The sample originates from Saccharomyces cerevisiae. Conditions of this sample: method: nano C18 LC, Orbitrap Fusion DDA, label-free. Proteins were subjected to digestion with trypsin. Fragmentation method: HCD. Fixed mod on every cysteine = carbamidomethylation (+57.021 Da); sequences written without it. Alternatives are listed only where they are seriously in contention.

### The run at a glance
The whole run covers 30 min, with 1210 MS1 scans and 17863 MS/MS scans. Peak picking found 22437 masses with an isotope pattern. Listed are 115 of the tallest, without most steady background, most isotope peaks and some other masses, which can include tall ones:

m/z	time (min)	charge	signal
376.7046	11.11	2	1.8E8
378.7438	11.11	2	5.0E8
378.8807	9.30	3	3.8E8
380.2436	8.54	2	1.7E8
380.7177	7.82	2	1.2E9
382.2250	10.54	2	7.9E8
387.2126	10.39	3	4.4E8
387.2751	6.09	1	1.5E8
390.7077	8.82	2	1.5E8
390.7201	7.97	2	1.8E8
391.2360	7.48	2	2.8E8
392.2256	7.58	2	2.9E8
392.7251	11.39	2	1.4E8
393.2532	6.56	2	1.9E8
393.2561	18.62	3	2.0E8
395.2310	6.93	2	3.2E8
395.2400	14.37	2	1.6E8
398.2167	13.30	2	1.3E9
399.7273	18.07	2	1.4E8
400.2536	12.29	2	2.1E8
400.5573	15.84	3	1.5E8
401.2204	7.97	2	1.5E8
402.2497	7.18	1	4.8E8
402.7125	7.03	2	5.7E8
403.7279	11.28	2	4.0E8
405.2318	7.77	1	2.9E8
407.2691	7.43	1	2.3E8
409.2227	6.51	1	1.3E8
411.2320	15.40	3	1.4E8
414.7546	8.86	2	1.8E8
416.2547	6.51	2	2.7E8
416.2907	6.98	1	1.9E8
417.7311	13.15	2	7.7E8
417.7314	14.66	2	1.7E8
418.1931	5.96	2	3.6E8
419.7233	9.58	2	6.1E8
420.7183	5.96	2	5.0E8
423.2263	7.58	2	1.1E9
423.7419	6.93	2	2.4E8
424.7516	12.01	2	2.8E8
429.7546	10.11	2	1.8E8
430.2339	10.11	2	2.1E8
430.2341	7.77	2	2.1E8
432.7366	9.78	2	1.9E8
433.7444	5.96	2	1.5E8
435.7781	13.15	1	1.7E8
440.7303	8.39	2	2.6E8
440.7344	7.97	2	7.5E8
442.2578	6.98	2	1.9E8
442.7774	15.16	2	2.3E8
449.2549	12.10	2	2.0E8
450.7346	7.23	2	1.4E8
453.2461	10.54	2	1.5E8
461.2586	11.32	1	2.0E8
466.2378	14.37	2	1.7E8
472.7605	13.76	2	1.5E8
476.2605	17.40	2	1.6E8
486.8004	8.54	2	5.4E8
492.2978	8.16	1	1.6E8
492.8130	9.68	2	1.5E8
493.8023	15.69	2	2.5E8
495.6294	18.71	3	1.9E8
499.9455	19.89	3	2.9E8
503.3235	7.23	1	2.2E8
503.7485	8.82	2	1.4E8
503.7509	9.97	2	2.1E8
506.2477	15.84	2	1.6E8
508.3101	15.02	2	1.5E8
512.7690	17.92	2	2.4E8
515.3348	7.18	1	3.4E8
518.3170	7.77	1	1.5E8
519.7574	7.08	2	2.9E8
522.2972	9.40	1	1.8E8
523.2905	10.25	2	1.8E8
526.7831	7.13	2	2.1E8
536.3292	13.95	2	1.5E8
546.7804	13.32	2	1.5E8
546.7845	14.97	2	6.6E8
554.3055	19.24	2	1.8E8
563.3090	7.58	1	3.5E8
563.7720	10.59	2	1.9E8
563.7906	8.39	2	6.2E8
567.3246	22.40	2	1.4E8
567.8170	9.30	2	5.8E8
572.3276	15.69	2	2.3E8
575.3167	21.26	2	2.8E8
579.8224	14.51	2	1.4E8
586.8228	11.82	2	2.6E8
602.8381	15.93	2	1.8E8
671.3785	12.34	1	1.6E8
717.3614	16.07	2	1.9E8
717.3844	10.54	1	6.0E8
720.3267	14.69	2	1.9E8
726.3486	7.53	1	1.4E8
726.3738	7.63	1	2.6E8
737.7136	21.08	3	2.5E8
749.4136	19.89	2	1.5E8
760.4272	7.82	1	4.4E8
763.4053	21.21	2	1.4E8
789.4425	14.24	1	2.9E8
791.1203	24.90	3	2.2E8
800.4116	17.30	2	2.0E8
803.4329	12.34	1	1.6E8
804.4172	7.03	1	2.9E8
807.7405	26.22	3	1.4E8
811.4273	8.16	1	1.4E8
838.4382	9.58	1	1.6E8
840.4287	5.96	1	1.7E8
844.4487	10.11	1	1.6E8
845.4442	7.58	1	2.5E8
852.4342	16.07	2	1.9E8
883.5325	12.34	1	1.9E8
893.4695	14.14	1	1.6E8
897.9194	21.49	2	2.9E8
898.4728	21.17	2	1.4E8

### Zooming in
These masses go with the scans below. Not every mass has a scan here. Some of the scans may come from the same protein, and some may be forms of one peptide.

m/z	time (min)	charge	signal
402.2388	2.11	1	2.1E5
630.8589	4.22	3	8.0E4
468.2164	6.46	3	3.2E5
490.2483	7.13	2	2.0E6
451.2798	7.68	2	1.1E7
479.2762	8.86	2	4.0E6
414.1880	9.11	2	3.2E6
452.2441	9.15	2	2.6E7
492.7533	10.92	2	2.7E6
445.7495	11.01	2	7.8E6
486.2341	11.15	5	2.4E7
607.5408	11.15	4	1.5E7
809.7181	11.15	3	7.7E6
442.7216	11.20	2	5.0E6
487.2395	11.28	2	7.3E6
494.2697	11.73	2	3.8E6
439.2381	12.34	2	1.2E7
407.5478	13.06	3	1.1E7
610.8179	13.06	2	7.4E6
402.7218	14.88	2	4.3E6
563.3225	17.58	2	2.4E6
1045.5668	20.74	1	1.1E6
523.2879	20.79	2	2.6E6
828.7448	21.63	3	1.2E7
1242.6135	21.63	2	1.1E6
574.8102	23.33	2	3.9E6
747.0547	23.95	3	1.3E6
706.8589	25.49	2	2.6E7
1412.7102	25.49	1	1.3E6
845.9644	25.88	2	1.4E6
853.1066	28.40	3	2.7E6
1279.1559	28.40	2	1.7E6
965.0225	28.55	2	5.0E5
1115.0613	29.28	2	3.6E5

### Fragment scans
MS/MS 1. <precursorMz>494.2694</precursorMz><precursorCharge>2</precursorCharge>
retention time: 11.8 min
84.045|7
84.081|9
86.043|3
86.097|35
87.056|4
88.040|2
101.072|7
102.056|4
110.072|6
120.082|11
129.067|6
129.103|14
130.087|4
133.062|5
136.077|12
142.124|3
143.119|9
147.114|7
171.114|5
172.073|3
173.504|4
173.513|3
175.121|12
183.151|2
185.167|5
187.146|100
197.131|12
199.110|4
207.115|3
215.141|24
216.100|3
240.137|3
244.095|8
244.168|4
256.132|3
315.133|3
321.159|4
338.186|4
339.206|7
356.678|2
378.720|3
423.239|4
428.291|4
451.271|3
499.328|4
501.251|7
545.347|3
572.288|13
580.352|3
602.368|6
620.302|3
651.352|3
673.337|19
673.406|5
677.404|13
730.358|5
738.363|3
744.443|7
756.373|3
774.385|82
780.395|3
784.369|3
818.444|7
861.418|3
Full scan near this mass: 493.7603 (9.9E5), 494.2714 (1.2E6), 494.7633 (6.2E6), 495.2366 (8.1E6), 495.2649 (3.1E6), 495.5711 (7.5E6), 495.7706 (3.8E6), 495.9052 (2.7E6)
Candidate: DQAAGGLSIR
Estimated confidence: high, 90%
From: 26S proteasome regulatory subunit RPN8 (RPN8, Q08723)
Marked peaks:
ion	m/z
Imm-Q-NH3	84.045
Imm-L/I	86.097
a(1)	88.040
Imm-Q	101.072
y(1)	175.121
a(2)	216.100
b(2)	244.095
b(3)	315.133
y(5)	545.347
y(6)	602.368
y(7)	673.406
y(8)	744.443

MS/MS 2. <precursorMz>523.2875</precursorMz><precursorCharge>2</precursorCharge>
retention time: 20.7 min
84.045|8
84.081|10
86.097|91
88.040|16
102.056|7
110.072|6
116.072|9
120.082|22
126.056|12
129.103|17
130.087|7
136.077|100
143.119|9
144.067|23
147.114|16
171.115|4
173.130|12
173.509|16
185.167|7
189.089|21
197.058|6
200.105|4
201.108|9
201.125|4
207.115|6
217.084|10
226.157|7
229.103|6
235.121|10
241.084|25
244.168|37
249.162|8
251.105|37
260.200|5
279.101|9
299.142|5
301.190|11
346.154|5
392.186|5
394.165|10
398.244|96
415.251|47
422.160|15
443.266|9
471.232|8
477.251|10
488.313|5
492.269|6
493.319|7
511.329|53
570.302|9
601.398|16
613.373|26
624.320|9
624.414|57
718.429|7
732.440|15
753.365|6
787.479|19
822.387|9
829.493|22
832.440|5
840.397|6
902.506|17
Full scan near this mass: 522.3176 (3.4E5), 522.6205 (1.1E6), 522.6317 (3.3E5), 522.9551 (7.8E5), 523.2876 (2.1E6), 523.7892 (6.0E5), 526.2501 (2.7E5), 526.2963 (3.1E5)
Candidate: [+42.0106]-TDYILPGPK
Estimated confidence: very high, 99%
From: Phosphoribosylformylglycinamidine synthase (ADE6, P38972)
Marked peaks:
ion	m/z
Imm-K-NH3	84.081
Imm-L/I	86.097
Imm-D	88.040
a(1)	116.072
y(1)-H2O	129.103
y(1)-NH3	130.087
Imm-Y	136.077
b(1)	144.067
y(1)	147.114
y(2)-H2O	226.157
b(2)-H2O	241.084
y(2)	244.168
internal DY-CO	251.105
internal DY	279.101
y(3)	301.190
internal DYI	392.186
a(3)	394.165
y(4)	398.244
b(3)	422.160
y(5)	511.329
y(6)	624.414
y(7)	787.479
y(8)	902.506

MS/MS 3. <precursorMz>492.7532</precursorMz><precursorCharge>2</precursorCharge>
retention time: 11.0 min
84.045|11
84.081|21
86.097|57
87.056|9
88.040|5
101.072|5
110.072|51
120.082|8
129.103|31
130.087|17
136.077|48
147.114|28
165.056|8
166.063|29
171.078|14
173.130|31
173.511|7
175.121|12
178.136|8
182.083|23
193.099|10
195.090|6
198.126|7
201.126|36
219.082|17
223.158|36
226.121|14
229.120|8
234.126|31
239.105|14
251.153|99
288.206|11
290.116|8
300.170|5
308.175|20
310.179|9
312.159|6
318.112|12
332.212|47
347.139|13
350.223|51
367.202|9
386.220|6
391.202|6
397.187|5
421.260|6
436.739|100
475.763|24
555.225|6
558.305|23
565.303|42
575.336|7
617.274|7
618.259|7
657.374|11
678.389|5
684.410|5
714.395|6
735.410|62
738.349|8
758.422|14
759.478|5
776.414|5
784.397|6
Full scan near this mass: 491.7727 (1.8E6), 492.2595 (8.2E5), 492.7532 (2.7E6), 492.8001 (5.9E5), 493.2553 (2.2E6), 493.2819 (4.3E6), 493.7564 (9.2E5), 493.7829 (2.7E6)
Candidate: HLVPQGNGY
Estimated confidence: very high, 98%
From: Branched-chain-amino-acid aminotransferase, mitochondrial (BAT1, P38891)
Marked peaks:
ion	m/z
Imm-Q-NH3	84.045
Imm-L/I	86.097
Imm-N	87.056
Imm-Q	101.072
Imm-H	110.072
Imm-Y	136.077
y(1)	182.083
a(2)	223.158
y(2)	239.105
b(2)	251.153
b(3)-H2O	332.212
b(3)	350.223
internal PQGN	397.187
b(5)-NH3	558.305
b(5)	575.336
y(6)-NH3	618.259

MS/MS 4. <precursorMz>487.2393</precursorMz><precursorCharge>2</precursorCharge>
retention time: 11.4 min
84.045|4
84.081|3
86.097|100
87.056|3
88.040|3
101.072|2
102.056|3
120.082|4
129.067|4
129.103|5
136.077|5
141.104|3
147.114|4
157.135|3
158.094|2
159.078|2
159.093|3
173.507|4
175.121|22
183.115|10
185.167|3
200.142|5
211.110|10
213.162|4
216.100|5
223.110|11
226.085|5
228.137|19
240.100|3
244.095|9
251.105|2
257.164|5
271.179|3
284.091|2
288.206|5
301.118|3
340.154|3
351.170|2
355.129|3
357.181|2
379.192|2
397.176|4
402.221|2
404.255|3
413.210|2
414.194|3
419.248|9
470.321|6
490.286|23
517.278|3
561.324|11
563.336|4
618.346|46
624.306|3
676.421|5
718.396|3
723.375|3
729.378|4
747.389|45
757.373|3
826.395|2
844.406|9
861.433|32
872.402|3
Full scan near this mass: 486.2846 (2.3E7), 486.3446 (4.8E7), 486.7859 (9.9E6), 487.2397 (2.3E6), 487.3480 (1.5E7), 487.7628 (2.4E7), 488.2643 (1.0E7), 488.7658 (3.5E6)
Candidate: not identified

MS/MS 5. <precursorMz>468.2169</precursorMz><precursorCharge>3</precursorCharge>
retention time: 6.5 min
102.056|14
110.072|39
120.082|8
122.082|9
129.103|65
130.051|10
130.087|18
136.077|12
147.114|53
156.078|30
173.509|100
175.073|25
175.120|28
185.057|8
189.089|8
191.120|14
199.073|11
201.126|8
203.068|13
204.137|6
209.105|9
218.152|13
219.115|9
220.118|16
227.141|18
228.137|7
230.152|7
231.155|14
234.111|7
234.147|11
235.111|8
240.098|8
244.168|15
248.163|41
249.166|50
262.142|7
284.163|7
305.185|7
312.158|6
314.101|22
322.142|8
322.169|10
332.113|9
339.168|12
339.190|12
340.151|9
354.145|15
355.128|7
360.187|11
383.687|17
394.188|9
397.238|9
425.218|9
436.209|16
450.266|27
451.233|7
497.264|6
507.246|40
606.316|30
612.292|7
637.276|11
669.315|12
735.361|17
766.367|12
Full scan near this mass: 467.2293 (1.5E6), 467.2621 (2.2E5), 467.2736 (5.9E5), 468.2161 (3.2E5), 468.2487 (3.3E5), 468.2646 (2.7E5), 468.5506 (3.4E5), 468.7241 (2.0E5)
Candidate: HAGQENPGDNAHR
Estimated confidence: high, 90%
From: Homocysteine/cysteine synthase (MET17, P06106)
Marked peaks:
ion	m/z
Imm-E	102.056
Imm-H	110.072
y(1)	175.120
b(2)	209.105
y(7)++	383.687
b(4)	394.188
y(4)	497.264
y(5)	612.292
b(6)	637.276
y(6)	669.315
y(7)	766.367

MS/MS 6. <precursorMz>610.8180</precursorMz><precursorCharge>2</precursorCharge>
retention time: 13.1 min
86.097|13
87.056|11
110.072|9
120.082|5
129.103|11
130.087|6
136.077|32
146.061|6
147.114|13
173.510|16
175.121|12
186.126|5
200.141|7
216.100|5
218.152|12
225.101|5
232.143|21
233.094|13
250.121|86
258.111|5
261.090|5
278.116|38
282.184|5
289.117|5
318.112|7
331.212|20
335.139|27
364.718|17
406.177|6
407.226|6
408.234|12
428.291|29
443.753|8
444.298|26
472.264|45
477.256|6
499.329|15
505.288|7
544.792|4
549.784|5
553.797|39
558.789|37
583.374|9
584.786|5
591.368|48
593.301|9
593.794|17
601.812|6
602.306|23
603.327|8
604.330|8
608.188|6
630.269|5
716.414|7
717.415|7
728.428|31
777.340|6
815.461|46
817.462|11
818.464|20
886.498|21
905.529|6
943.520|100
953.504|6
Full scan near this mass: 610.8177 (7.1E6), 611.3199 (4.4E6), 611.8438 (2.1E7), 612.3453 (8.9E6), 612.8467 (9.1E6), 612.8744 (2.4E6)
Candidate: NYGASHFIVGR
Estimated confidence: very high, 99%
From: Sulfate adenylyltransferase (MET3, P08536)
Marked peaks:
ion	m/z
Imm-L/I	86.097
a(1)	87.056
Imm-H	110.072
Imm-F	120.082
Imm-Y	136.077
y(1)	175.121
internal GAS	216.100
internal SH	225.101
y(2)	232.143
a(2)	250.121
b(2)-NH3	261.090
b(2)	278.116
b(3)-NH3	318.112
y(3)	331.212
b(3)	335.139
y(6)++	364.718
b(4)	406.177
y(7)++	408.234
y(8)++	443.753
y(4)	444.298
y(9)++	472.264
y(10)-H2O++	544.792
y(10)++	553.797
y(5)	591.368
p-H2O++	601.812
p-NH3++	602.306
b(6)	630.269
y(6)	728.428
b(7)	777.340
y(7)	815.461
y(8)	886.498
y(9)	943.520

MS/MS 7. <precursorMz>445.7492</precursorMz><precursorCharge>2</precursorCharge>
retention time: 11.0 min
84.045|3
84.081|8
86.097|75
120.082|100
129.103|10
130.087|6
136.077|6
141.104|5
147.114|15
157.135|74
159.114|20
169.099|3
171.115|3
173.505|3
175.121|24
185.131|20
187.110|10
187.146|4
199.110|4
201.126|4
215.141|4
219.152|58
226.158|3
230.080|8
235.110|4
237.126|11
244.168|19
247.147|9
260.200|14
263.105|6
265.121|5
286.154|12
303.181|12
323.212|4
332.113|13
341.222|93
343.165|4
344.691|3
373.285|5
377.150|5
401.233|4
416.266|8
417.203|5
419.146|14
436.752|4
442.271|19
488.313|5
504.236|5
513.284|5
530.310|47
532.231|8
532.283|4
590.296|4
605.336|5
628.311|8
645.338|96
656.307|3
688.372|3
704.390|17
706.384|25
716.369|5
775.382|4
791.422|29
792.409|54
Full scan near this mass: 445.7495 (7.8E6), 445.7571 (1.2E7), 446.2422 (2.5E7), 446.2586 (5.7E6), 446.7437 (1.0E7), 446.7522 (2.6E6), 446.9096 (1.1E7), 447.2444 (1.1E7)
Candidate: VSSEDIIK
Estimated confidence: very high, 99%
From: Eukaryotic translation initiation factor 2 subunit alpha (SUI2, P20459)
Marked peaks:
ion	m/z
Imm-E-H2O	84.045
Imm-K-NH3	84.081
Imm-L/I	86.097
y(1)-H2O	129.103
y(1)-NH3	130.087
y(1)	147.114
a(2)	159.114
b(2)-H2O	169.099
b(2)	187.110
y(2)	260.200
y(3)	373.285
y(4)	488.313
y(6)	704.390
y(7)	791.422
Looks chimeric with: ALTYTPPK [z=2] - b(2) 185.131, y(2) 244.168, y(3) 341.222, y(4) 442.271, y(5) 605.336, y(6) 706.384

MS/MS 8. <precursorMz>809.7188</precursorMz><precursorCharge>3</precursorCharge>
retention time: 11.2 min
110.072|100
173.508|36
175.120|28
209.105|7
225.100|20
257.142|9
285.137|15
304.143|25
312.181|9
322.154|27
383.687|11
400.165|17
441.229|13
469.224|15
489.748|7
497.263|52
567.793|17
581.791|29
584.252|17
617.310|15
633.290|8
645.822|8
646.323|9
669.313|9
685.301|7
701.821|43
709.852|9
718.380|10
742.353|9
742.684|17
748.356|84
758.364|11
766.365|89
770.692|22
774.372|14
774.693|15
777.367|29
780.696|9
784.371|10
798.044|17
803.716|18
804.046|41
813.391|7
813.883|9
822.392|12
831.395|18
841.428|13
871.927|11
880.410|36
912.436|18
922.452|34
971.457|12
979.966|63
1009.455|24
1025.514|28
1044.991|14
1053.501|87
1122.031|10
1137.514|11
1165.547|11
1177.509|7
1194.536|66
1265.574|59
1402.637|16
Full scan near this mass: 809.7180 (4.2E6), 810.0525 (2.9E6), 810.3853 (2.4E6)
Relative to scan 5, this peptide measures about 1024.51 Da heavier. The peaks in common include scan 5's y(1), y(4), y(6), y(7) and y(7)++.
Candidate: PSHFDTVQLHAGQENPGDNAHR
Estimated confidence: very high, 99%
From: Homocysteine/cysteine synthase (MET17, P06106)
Marked peaks:
ion	m/z
Imm-H	110.072
y(1)	175.120
internal HA	209.105
internal SH	225.100
internal HF-CO	257.142
internal HF	285.137
b(3)-H2O	304.143
y(2)	312.181
b(3)	322.154
y(7)++	383.687
internal HFD	400.165
a(4)	441.229
b(4)	469.224
y(4)	497.263
b(10)++	581.791
b(5)	584.252
b(11)++	617.310
y(12)++	633.290
b(12)++	645.822
b(12)++ M+1	646.323
y(6)	669.313
b(6)	685.301
y(13)++	701.821
b(13)++	709.852
y(7)-H2O	748.356
y(14)++	758.364
y(7)	766.365
b(14)++	774.372
y(21)+++	777.367
b(7)	784.371
p-H2O+++	803.716
p-NH3+++	804.046
y(15)-H2O++	813.391
y(15)-NH3++	813.883
y(15)++	822.392
b(15)++	831.395
y(16)++	871.927
y(8)	880.410
b(8)	912.436
y(17)++	922.452
y(18)-NH3++	971.457
y(18)++	979.966
y(9)	1009.455
b(9)	1025.514
y(19)-NH3++	1044.991
y(19)++	1053.501
y(20)++	1122.031
y(10)	1137.514
y(21)++	1165.547
y(11)-NH3	1177.509
y(11)	1194.536
y(12)	1265.574
y(13)	1402.637

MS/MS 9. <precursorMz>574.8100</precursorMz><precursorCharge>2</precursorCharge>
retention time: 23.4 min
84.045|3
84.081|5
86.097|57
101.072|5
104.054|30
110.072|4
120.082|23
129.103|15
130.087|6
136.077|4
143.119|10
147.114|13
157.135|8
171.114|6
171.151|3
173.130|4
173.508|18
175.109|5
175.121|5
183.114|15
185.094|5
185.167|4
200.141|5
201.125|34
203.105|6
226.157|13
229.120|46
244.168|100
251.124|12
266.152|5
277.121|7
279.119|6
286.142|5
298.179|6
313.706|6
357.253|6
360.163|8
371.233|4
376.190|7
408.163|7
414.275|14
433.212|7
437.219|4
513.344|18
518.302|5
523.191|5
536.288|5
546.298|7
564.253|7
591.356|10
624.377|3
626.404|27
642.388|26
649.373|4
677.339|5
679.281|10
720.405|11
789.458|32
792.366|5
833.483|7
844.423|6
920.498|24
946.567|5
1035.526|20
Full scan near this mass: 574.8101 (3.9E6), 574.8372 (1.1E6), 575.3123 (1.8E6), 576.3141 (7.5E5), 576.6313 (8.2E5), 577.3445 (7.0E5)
Candidate: LDMFEVGIPK
Estimated confidence: very high, 99%
From: Guanine nucleotide exchange factor SRM1 (SRM1, P21827)
Marked peaks:
ion	m/z
Imm-E-H2O	84.045
Imm-K-NH3	84.081
Imm-L/I	86.097
Imm-M	104.054
Imm-F	120.082
y(1)-H2O	129.103
y(1)-NH3	130.087
internal GI-CO	143.119
y(1)	147.114
internal GI	171.114
a(2)	201.125
y(2)-H2O	226.157
b(2)	229.120
y(2)	244.168
internal MF-CO	251.124
internal FE	277.121
internal MF	279.119
internal EVG	286.142
y(3)	357.253
b(3)	360.163
internal FEV	376.190
internal MFE	408.163
y(4)	414.275
internal FEVG	433.212
y(5)	513.344
internal DMFE	523.191
y(6)-H2O	624.377
y(6)	642.388
y(7)	789.458
b(7)	792.366
y(8)	920.498
y(9)	1035.526

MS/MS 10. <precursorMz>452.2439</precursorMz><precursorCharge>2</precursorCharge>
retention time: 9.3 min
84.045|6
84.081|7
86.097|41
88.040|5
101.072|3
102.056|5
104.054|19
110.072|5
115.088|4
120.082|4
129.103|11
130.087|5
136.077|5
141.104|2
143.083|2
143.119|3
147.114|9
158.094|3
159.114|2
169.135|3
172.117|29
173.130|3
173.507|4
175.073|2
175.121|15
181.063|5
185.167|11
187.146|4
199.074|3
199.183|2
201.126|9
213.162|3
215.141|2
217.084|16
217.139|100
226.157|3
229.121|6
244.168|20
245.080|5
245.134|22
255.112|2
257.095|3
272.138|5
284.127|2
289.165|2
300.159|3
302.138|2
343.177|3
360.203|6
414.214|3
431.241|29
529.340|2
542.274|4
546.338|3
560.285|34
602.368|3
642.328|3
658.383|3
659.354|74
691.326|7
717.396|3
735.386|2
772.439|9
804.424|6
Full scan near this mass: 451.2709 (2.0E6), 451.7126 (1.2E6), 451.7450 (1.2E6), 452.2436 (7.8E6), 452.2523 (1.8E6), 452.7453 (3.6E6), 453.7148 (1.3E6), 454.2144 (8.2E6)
Candidate: MIVEAANR
Estimated confidence: very high, 99%
From: Phosphoribosylaminoimidazole carboxylase (ADE2, P21264)
Marked peaks:
ion	m/z
Imm-E-H2O	84.045
Imm-L/I	86.097
Imm-E	102.056
Imm-M	104.054
internal AA-CO	115.088
internal AA	143.083
y(1)-NH3	158.094
y(1)	175.121
internal IV-CO	185.167
internal VE-CO	201.126
internal IV	213.162
a(2)	217.139
internal VE	229.121
b(2)	245.134
y(2)-NH3	272.138
y(2)	289.165
internal VEA	300.159
y(3)-NH3	343.177
y(3)	360.203
y(4)-NH3	414.214
y(4)	431.241
y(5)-H2O	542.274
y(5)	560.285
y(6)-NH3	642.328
y(6)	659.354
y(7)	772.439
Looks chimeric with: VSDGSLVAR [z=2] - b(3) 302.138, y(6) 602.368, y(7) 717.396, y(8) 804.424

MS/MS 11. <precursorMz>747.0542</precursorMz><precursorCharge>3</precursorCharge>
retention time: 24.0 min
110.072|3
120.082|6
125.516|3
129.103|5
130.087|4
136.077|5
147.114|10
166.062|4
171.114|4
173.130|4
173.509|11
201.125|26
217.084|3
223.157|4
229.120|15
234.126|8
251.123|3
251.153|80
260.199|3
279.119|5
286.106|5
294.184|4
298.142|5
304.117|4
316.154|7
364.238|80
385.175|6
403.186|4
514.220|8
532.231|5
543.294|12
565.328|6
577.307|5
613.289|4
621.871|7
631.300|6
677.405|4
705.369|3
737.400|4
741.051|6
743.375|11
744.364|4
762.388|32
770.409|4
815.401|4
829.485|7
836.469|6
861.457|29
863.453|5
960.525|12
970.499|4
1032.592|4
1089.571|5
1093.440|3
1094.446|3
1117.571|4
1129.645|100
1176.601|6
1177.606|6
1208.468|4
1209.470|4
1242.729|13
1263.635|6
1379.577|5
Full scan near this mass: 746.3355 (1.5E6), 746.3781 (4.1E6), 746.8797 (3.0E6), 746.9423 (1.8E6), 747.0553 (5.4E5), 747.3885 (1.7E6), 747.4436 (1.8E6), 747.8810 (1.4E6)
Candidate: QGLNTWMQSVAGHPLLQSGSK
Estimated confidence: low, 60%
From: Sorting nexin-3 (SNX3, Q08826), if the peptide is right
Marked peaks:
ion	m/z
Imm-H	110.072
y(1)-H2O	129.103
y(1)-NH3	130.087
y(1)	147.114
p-H2O+++	741.051
y(15)++	770.409
y(8)	829.485
y(16)++	863.453

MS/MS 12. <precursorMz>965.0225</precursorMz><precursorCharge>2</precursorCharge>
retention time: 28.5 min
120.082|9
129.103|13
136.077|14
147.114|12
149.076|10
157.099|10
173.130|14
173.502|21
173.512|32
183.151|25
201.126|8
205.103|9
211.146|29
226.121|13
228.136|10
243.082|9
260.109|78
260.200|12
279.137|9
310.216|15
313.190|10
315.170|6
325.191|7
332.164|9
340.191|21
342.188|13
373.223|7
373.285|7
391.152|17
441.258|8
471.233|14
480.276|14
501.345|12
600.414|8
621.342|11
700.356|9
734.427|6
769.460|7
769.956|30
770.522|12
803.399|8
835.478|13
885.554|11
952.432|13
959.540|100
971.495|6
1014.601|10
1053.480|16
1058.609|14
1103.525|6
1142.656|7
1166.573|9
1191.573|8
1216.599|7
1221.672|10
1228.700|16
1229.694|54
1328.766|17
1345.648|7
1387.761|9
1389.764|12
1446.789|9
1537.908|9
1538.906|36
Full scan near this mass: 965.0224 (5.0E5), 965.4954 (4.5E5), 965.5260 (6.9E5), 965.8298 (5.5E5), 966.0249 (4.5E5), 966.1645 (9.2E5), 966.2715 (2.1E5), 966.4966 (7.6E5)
Candidate: unassigned

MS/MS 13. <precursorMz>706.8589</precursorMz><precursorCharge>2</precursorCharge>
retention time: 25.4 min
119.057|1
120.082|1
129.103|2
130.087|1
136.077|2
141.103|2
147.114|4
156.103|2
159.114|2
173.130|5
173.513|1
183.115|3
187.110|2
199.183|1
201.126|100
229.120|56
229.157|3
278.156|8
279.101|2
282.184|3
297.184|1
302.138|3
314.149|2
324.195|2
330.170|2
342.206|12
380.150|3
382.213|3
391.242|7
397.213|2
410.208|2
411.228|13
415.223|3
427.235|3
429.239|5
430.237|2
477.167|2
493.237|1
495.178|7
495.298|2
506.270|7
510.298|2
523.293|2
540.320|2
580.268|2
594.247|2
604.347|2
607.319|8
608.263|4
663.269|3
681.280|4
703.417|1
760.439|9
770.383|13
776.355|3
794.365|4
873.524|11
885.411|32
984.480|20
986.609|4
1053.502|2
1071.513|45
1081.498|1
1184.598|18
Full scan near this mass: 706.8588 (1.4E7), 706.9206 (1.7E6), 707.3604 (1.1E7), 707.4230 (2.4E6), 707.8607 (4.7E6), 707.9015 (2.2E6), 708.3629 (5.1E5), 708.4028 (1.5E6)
Candidate: DILSVDYTDIMK
Estimated confidence: very high, 99%
From: Transposon Ty1-ER2 Gag-Pol polyprotein (TY1B-ER2, Q03619) (or a close relative)
Marked peaks:
ion	m/z
y(1)-H2O	129.103
y(1)-NH3	130.087
Imm-Y	136.077
y(1)	147.114
internal SV-CO	159.114
internal SV	187.110
a(2)	201.126
b(2)	229.120
y(2)	278.156
internal DY	279.101
internal SVD	302.138
b(3)-H2O	324.195
internal TDI	330.170
b(3)	342.206
internal DYT	380.150
y(3)	391.242
b(4)-H2O	411.228
internal LSVD	415.223
b(4)	429.239
internal YTDI	493.237
internal DYTD	495.178
y(4)	506.270
b(5)-H2O	510.298
y(5)	607.319
y(6)	770.383
y(7)	885.411
y(8)	984.480
y(9)-H2O	1053.502
y(9)	1071.513
y(10)	1184.598

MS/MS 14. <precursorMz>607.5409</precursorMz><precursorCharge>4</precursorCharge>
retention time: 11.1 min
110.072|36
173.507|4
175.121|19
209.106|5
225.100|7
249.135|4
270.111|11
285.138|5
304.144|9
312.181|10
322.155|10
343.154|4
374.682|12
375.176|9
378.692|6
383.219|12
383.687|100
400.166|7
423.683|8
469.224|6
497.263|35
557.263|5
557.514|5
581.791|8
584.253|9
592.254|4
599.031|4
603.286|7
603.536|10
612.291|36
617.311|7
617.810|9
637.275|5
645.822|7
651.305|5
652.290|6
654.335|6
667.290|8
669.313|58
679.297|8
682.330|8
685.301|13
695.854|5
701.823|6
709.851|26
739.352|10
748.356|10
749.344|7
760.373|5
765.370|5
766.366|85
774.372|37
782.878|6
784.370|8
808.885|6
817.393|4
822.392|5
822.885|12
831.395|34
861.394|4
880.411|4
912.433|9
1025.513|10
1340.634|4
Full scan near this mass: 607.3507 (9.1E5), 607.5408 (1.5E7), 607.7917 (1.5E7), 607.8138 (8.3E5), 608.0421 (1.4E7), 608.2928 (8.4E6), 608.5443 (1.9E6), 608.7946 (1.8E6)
The same neutral mass as scan 8, in a different charge state and at about the same time. The peaks in common include that scan's y(2), y(4), y(6), y(7), y(7)++, y(8), y(13)++ and y(15)++.
Candidate: PSHFDTVQLHAGQENPGDNAHR
Estimated confidence: very high, 99%
From: Homocysteine/cysteine synthase (MET17, P06106)
Marked peaks:
ion	m/z
Imm-H	110.072
y(1)	175.121
internal HA	209.106
internal SH	225.100
y(4)++	249.135
internal PGD	270.111
internal HF	285.138
b(3)-H2O	304.144
y(2)	312.181
b(3)	322.155
b(6)++	343.154
y(7)-H2O++	374.682
y(7)-NH3++	375.176
y(3)	383.219
y(7)++	383.687
internal HFD	400.166
b(4)	469.224
y(4)	497.263
b(10)++	581.791
b(5)	584.253
internal PGDNAH	592.254
p-NH3++++	603.286
p-NH3++++ M+1	603.536
y(5)	612.291
b(11)++	617.311
b(11)++ M+1	617.810
b(12)++	645.822
y(6)-H2O	651.305
y(6)-NH3	652.290
b(6)-H2O	667.290
y(6)	669.313
b(6)	685.301
y(13)++	701.823
b(13)++	709.851
y(20)+++	748.356
y(7)-NH3	749.344
b(14)-H2O++	765.370
y(7)	766.366
b(14)++	774.372
b(7)	784.370
y(15)++	822.392
b(15)-NH3++	822.885
b(15)++	831.395
y(8)	880.411
b(8)	912.433
b(9)	1025.513

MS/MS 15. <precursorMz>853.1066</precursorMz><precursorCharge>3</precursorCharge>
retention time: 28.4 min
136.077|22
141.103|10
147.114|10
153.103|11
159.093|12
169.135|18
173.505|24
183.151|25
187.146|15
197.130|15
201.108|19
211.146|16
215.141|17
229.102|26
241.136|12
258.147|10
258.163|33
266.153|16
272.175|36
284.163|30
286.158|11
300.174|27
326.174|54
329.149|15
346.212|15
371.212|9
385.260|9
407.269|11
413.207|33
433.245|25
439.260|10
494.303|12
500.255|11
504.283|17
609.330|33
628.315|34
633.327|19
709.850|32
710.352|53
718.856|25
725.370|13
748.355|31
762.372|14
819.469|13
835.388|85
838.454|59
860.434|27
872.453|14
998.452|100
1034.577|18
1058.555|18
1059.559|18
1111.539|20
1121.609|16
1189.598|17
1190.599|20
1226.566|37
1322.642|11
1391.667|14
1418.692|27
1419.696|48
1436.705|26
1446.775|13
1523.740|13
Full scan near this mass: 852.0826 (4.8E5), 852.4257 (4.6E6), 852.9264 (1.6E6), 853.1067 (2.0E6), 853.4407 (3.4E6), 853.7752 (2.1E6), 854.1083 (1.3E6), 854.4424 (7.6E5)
Candidate: LWAEQPLPVSPLDIYSDEASAQK
Estimated confidence: very high, 99%
From: Small ribosomal subunit protein uS5 (RPS2, P25443)
Marked peaks:
ion	m/z
Imm-Y	136.077
y(1)	147.114
Imm-W	159.093
internal PV-CO	169.135
internal PL-CO	183.151
internal PV	197.130
internal PL	211.146
y(2)-NH3	258.147
internal PVS-H2O	266.153
a(2)	272.175
internal PVS	284.163
b(2)	300.174
internal PLD	326.174
internal AEQ	329.149
y(3)	346.212
b(3)	371.212
internal PLPV	407.269
internal SPLD	413.207
y(4)	433.245
internal PLDI	439.260
internal PLPVS	494.303
b(4)	500.255
y(5)	504.283
internal PVSPLD	609.330
b(5)	628.315
y(6)	633.327
y(13)-H2O++	709.850
y(13)-H2O++ M+1	710.352
y(13)++	718.856
b(6)	725.370
y(7)	748.355
y(14)++	762.372
y(8)	835.388
b(7)	838.454
y(16)++	860.434
y(9)	998.452
b(9)	1034.577
y(10)	1111.539
b(10)	1121.609
y(11)	1226.566
y(13)-H2O	1418.692
y(13)	1436.705
b(13)	1446.775
y(14)	1523.740

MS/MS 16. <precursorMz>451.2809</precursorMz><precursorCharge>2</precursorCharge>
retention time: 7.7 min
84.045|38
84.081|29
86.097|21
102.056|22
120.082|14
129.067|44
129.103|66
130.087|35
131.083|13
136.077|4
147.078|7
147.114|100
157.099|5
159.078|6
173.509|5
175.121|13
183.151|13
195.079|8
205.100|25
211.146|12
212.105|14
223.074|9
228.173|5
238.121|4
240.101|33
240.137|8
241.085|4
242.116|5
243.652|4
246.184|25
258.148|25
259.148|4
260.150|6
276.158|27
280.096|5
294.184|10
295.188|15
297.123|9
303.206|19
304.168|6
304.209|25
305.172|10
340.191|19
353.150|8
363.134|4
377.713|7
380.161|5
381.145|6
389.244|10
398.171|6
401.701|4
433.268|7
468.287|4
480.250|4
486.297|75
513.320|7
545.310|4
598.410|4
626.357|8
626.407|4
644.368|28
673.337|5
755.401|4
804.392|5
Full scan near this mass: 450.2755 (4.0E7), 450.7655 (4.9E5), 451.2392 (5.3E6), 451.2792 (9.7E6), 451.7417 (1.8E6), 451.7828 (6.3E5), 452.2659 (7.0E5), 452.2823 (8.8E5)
Candidate: DLRKIEK
Estimated confidence: low, 40%
Lower-ranked matches: RIATAIEK - very low, 10%
The fragments do not clearly separate these candidates.
Marked peaks, taking the likeliest candidate:
ion	m/z
Imm-E-H2O	84.045
Imm-K-NH3	84.081
Imm-L/I	86.097
Imm-E	102.056
y(1)-H2O	129.103
y(1)-NH3	130.087
y(1)	147.114
y(2)-H2O	258.148
y(2)	276.158
y(3)	389.244
b(4)	513.320
a(5)	598.410
b(5)	626.407

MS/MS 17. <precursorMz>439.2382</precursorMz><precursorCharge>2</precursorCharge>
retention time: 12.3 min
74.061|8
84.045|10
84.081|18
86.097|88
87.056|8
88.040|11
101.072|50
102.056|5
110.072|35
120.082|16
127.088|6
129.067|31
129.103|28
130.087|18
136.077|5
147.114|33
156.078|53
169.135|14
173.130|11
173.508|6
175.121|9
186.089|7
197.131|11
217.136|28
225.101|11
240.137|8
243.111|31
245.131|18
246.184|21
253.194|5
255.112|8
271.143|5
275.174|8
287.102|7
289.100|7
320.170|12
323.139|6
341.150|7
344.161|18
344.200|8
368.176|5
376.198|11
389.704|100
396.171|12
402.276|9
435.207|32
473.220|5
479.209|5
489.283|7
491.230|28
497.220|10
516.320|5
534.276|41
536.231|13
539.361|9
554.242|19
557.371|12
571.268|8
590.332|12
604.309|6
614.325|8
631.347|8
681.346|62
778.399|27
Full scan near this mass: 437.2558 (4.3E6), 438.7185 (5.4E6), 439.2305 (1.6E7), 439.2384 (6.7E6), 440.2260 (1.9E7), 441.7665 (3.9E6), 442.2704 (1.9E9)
Candidate: VPFVCGAK
Estimated confidence: very high, 99%
From: Pyridoxal 5'-phosphate synthase subunit SNZ1 (SNZ1, Q03148) (or a close relative)
Marked peaks:
ion	m/z
Imm-K-NH3	84.081
Imm-F	120.082
y(1)-H2O	129.103
y(1)-NH3	130.087
y(1)	147.114
a(2)	169.135
b(2)	197.131
y(3)	275.174
internal CGA	289.100
b(3)	344.200
y(7)++	389.704
y(4)	435.207
y(5)	534.276
y(6)	681.346
y(7)	778.399

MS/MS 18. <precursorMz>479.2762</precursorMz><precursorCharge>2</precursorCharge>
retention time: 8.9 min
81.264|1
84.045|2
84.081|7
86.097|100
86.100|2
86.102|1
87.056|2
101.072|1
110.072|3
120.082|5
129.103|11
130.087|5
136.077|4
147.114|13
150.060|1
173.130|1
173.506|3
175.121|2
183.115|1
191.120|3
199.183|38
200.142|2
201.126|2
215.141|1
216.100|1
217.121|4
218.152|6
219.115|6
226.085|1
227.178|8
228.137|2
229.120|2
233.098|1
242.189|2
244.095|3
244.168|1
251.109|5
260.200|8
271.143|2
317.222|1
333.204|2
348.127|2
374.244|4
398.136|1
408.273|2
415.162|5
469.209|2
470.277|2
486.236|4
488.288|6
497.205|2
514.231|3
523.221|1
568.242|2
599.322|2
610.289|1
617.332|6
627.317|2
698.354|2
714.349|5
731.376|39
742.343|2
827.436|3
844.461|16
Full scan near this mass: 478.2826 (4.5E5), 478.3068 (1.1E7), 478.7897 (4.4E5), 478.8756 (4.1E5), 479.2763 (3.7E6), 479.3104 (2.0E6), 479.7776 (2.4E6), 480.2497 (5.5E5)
Candidate: ILNENGVAK
Estimated confidence: very high, 99%
From: Phosphoribosylformylglycinamidine synthase (ADE6, P38972)
Marked peaks:
ion	m/z
Imm-E-H2O	84.045
Imm-K-NH3	84.081
Imm-L/I	86.097
Imm-N	87.056
y(1)-H2O	129.103
y(1)-NH3	130.087
y(1)	147.114
a(2)	199.183
y(2)-H2O	200.142
y(2)-NH3	201.126
internal NE-CO	216.100
y(2)	218.152
internal NE-H2O	226.085
b(2)	227.178
internal LN	228.137
internal NE	244.095
internal NGV	271.143
y(3)	317.222
y(4)	374.244
internal NENG	415.162
y(5)	488.288
y(6)-H2O	599.322
y(6)	617.332
y(7)-NH3	714.349
y(7)	731.376
y(8)-NH3	827.436
y(8)	844.461

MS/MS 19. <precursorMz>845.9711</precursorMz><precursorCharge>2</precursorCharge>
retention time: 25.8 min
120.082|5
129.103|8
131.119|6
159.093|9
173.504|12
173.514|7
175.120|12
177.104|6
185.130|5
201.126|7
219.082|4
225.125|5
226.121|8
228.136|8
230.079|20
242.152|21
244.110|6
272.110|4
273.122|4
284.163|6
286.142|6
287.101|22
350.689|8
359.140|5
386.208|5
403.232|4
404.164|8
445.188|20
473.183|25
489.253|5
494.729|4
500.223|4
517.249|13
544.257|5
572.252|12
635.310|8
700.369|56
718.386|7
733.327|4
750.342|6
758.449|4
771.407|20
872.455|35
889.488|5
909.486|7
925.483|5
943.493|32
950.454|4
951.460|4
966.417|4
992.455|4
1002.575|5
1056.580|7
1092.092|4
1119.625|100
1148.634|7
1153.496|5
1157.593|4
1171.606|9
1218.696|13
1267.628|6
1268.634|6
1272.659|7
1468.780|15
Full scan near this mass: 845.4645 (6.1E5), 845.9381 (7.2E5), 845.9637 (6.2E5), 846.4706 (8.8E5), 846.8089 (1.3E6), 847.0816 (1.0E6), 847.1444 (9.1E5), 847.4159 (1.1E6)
Candidate: STITTNAIMLNVLGDK
Estimated confidence: low, 45%
Lower-ranked matches: DIRKFLDGIYVSHK - very low, 15%
The fragments do not clearly separate these candidates.
From: Phosphoribosylaminoimidazole carboxylase (ADE2, P21264), if the peptide is right
Marked peaks, taking the likeliest candidate:
ion	m/z
y(1)-H2O	129.103
b(3)-H2O	284.163
y(7)	758.449
y(8)-NH3	872.455
y(8)	889.488
y(9)	1002.575
y(10)-NH3	1056.580

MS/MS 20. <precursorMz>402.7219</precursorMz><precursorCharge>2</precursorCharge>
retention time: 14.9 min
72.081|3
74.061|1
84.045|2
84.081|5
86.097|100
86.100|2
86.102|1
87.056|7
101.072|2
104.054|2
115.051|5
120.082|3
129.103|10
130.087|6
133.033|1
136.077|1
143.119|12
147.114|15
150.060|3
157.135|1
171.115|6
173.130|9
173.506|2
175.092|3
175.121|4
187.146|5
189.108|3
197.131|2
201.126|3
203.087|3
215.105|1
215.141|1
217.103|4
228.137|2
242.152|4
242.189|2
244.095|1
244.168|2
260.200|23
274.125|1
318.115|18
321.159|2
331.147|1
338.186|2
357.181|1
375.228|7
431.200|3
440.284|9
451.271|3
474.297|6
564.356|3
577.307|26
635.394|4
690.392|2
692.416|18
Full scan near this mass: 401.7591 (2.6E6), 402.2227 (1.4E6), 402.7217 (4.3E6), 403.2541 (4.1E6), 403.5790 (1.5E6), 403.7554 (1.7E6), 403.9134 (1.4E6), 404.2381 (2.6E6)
Candidate: NLMEGLK
Estimated confidence: high, 85%
From: DNA primase large subunit (PRI2, P20457)
Marked peaks:
ion	m/z
Imm-E-H2O	84.045
Imm-K-NH3	84.081
Imm-L/I	86.097
a(1)	87.056
Imm-M	104.054
y(1)-H2O	129.103
y(1)-NH3	130.087
internal GL-CO	143.119
y(1)	147.114
internal GL	171.115
b(2)	228.137
y(2)-H2O	242.189
y(2)	260.200
internal MEG	318.115
internal LMEG	431.200
y(5)	577.307
y(6)	690.392

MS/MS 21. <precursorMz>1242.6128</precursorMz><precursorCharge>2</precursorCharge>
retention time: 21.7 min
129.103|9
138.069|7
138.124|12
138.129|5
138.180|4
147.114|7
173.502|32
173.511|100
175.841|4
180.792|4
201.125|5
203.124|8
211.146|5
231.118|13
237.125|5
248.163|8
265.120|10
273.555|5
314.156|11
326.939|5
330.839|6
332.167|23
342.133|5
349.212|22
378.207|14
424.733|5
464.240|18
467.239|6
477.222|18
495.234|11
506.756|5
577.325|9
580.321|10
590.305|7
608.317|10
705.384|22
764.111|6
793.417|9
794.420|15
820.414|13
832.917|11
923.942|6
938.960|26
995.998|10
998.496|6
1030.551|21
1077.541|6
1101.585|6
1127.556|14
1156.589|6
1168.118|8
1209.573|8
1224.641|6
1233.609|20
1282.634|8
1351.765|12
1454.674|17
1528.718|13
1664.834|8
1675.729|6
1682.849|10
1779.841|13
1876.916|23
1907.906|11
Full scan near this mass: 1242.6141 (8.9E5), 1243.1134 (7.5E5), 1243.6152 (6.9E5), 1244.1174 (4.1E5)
Candidate: MVTYLPDEDRYAPIDQIDTTK
Estimated confidence: very high, 99%
From: Sulfate adenylyltransferase (MET3, P08536)
Marked peaks:
ion	m/z
y(1)-H2O	129.103
y(1)	147.114
internal VT	201.125
a(2)	203.124
internal LP	211.146
b(2)	231.118
internal TY-CO	237.125
y(2)	248.163
internal TY	265.120
b(3)-H2O	314.156
b(3)	332.167
internal PDE	342.133
y(3)	349.212
internal TYL	378.207
y(4)	464.240
a(4)	467.239
b(4)-H2O	477.222
b(4)	495.234
y(5)	577.325
a(5)	580.321
b(5)-H2O	590.305
b(5)	608.317
y(6)	705.384
y(7)	820.414
b(14)++	832.917
y(16)++	938.960
y(9)	1030.551
y(10)	1101.585
y(19)++	1127.556
p-H2O++	1233.609
b(12)	1454.674
y(14)	1664.834
b(15)	1779.841
y(16)	1876.916
b(16)	1907.906

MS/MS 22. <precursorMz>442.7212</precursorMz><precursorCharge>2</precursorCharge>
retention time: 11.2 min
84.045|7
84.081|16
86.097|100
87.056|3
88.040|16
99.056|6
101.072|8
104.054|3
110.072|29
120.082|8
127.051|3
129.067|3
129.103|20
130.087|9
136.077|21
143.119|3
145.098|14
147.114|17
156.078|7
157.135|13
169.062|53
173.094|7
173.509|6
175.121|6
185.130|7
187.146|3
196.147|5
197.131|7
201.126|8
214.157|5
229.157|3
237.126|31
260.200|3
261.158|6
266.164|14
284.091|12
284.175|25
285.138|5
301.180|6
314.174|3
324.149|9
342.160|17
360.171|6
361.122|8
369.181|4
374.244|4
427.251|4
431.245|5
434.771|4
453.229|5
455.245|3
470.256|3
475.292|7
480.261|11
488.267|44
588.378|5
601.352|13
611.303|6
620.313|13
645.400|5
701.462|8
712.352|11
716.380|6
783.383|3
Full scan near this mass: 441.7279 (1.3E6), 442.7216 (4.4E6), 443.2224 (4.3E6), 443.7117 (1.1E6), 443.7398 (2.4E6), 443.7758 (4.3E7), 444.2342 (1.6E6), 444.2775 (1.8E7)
Candidate: TATMSAFR
Estimated confidence: high, 85%
Lower-ranked matches: TYMDNIK - very low, 10%
The fragments do not clearly separate these candidates.
From: Elongation factor G, mitochondrial (MEF1, P25039)
Marked peaks, taking the likeliest candidate:
ion	m/z
Imm-M	104.054
Imm-F	120.082
a(2)	145.098
b(2)	173.094
y(1)	175.121
y(4)	480.261
y(5)	611.303
y(6)	712.352
y(7)	783.383

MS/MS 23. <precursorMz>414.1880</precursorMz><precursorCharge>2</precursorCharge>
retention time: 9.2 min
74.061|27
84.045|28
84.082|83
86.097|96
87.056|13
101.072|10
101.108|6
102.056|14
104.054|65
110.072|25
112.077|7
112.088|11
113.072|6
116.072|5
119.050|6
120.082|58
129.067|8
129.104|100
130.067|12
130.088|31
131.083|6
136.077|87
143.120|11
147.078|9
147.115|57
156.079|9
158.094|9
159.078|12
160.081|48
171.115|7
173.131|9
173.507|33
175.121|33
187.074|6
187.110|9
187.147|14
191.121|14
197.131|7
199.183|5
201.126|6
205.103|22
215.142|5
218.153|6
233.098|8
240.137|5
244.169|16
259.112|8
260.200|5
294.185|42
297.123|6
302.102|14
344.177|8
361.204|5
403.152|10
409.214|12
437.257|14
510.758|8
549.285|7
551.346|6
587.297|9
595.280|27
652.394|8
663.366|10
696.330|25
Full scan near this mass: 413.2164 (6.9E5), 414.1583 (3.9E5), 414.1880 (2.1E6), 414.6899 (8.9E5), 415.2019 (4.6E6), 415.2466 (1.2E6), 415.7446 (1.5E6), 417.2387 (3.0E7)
Candidate: MTGEDFK
Estimated confidence: very high, 98%
From: Pyridoxal 5'-phosphate synthase subunit SNZ1 (SNZ1, Q03148)
Marked peaks:
ion	m/z
Imm-T	74.061
Imm-E-H2O	84.045
Imm-K-NH3	84.082
Imm-K	101.108
Imm-E	102.056
Imm-M	104.054
Imm-F	120.082
y(1)-H2O	129.104
y(1)-NH3	130.088
y(1)	147.115
a(2)	205.103
b(2)	233.098
y(2)	294.185
internal GED	302.102
internal TGED	403.152
y(3)	409.214
y(5)	595.280
y(6)	696.330

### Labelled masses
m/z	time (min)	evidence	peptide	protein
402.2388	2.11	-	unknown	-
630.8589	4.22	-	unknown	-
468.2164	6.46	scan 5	HAGQENPGDNAHR	MET17
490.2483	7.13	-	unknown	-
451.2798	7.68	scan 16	DLRKIEK (only a guess)	-
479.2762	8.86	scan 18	ILNENGVAK	ADE6
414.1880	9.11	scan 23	MTGEDFK	SNZ1
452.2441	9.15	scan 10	MIVEAANR	ADE2
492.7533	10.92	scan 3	HLVPQGNGY	BAT1
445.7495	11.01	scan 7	VSSEDIIK	SUI2
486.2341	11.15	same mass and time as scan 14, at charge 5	PSHFDTVQLHAGQENPGDNAHR	MET17
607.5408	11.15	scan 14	PSHFDTVQLHAGQENPGDNAHR	MET17
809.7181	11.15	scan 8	PSHFDTVQLHAGQENPGDNAHR	MET17
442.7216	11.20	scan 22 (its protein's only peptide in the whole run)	TATMSAFR	MEF1 (rests on one peptide)
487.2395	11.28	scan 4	unknown	-
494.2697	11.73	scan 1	DQAAGGLSIR	RPN8
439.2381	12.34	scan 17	VPFVCGAK	SNZ1 (or a close relative)
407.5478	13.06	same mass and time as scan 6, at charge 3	NYGASHFIVGR	MET3
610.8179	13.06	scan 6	NYGASHFIVGR	MET3
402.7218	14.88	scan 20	NLMEGLK	PRI2
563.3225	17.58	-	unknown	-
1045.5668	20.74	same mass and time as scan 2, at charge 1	[+42.0106]-TDYILPGPK	ADE6
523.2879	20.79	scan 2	[+42.0106]-TDYILPGPK	ADE6
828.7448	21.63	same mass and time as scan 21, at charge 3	MVTYLPDEDRYAPIDQIDTTK	MET3
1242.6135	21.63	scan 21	MVTYLPDEDRYAPIDQIDTTK	MET3
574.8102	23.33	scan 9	LDMFEVGIPK	SRM1
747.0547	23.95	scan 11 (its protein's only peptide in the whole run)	QGLNTWMQSVAGHPLLQSGSK (uncertain)	SNX3, if the peptide is right (rests on one peptide)
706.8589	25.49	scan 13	DILSVDYTDIMK	TY1B-ER2 (or a close relative)
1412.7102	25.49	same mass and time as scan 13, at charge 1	DILSVDYTDIMK	TY1B-ER2 (or a close relative)
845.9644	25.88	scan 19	STITTNAIMLNVLGDK (only a guess)	ADE2, if the peptide is right
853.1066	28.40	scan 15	LWAEQPLPVSPLDIYSDEASAQK	RPS2
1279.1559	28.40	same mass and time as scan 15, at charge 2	LWAEQPLPVSPLDIYSDEASAQK	RPS2
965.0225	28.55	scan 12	unknown	-
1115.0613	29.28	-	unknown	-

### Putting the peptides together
- Scans 2 and 18: 2 peptides of Phosphoribosylformylglycinamidine synthase (ADE6, P38972). These scans cover residues 2-10 and 989-997 of its 1358 residues.
- Scans 5, 8 and 14: 2 peptides of Homocysteine/cysteine synthase (MET17, P06106). These scans cover residues 2-23 of its 444 residues.
- Scans 6 and 21: 2 peptides of Sulfate adenylyltransferase (MET3, P08536). These scans cover residues 280-290 and 330-350 of its 511 residues.
- Scans 17 and 23: 2 peptides of Pyridoxal 5'-phosphate synthase subunit SNZ1 (SNZ1, Q03148). These scans cover residues 1-7 and 122-129 of its 297 residues. 1 of the peptides could also come from a close relative.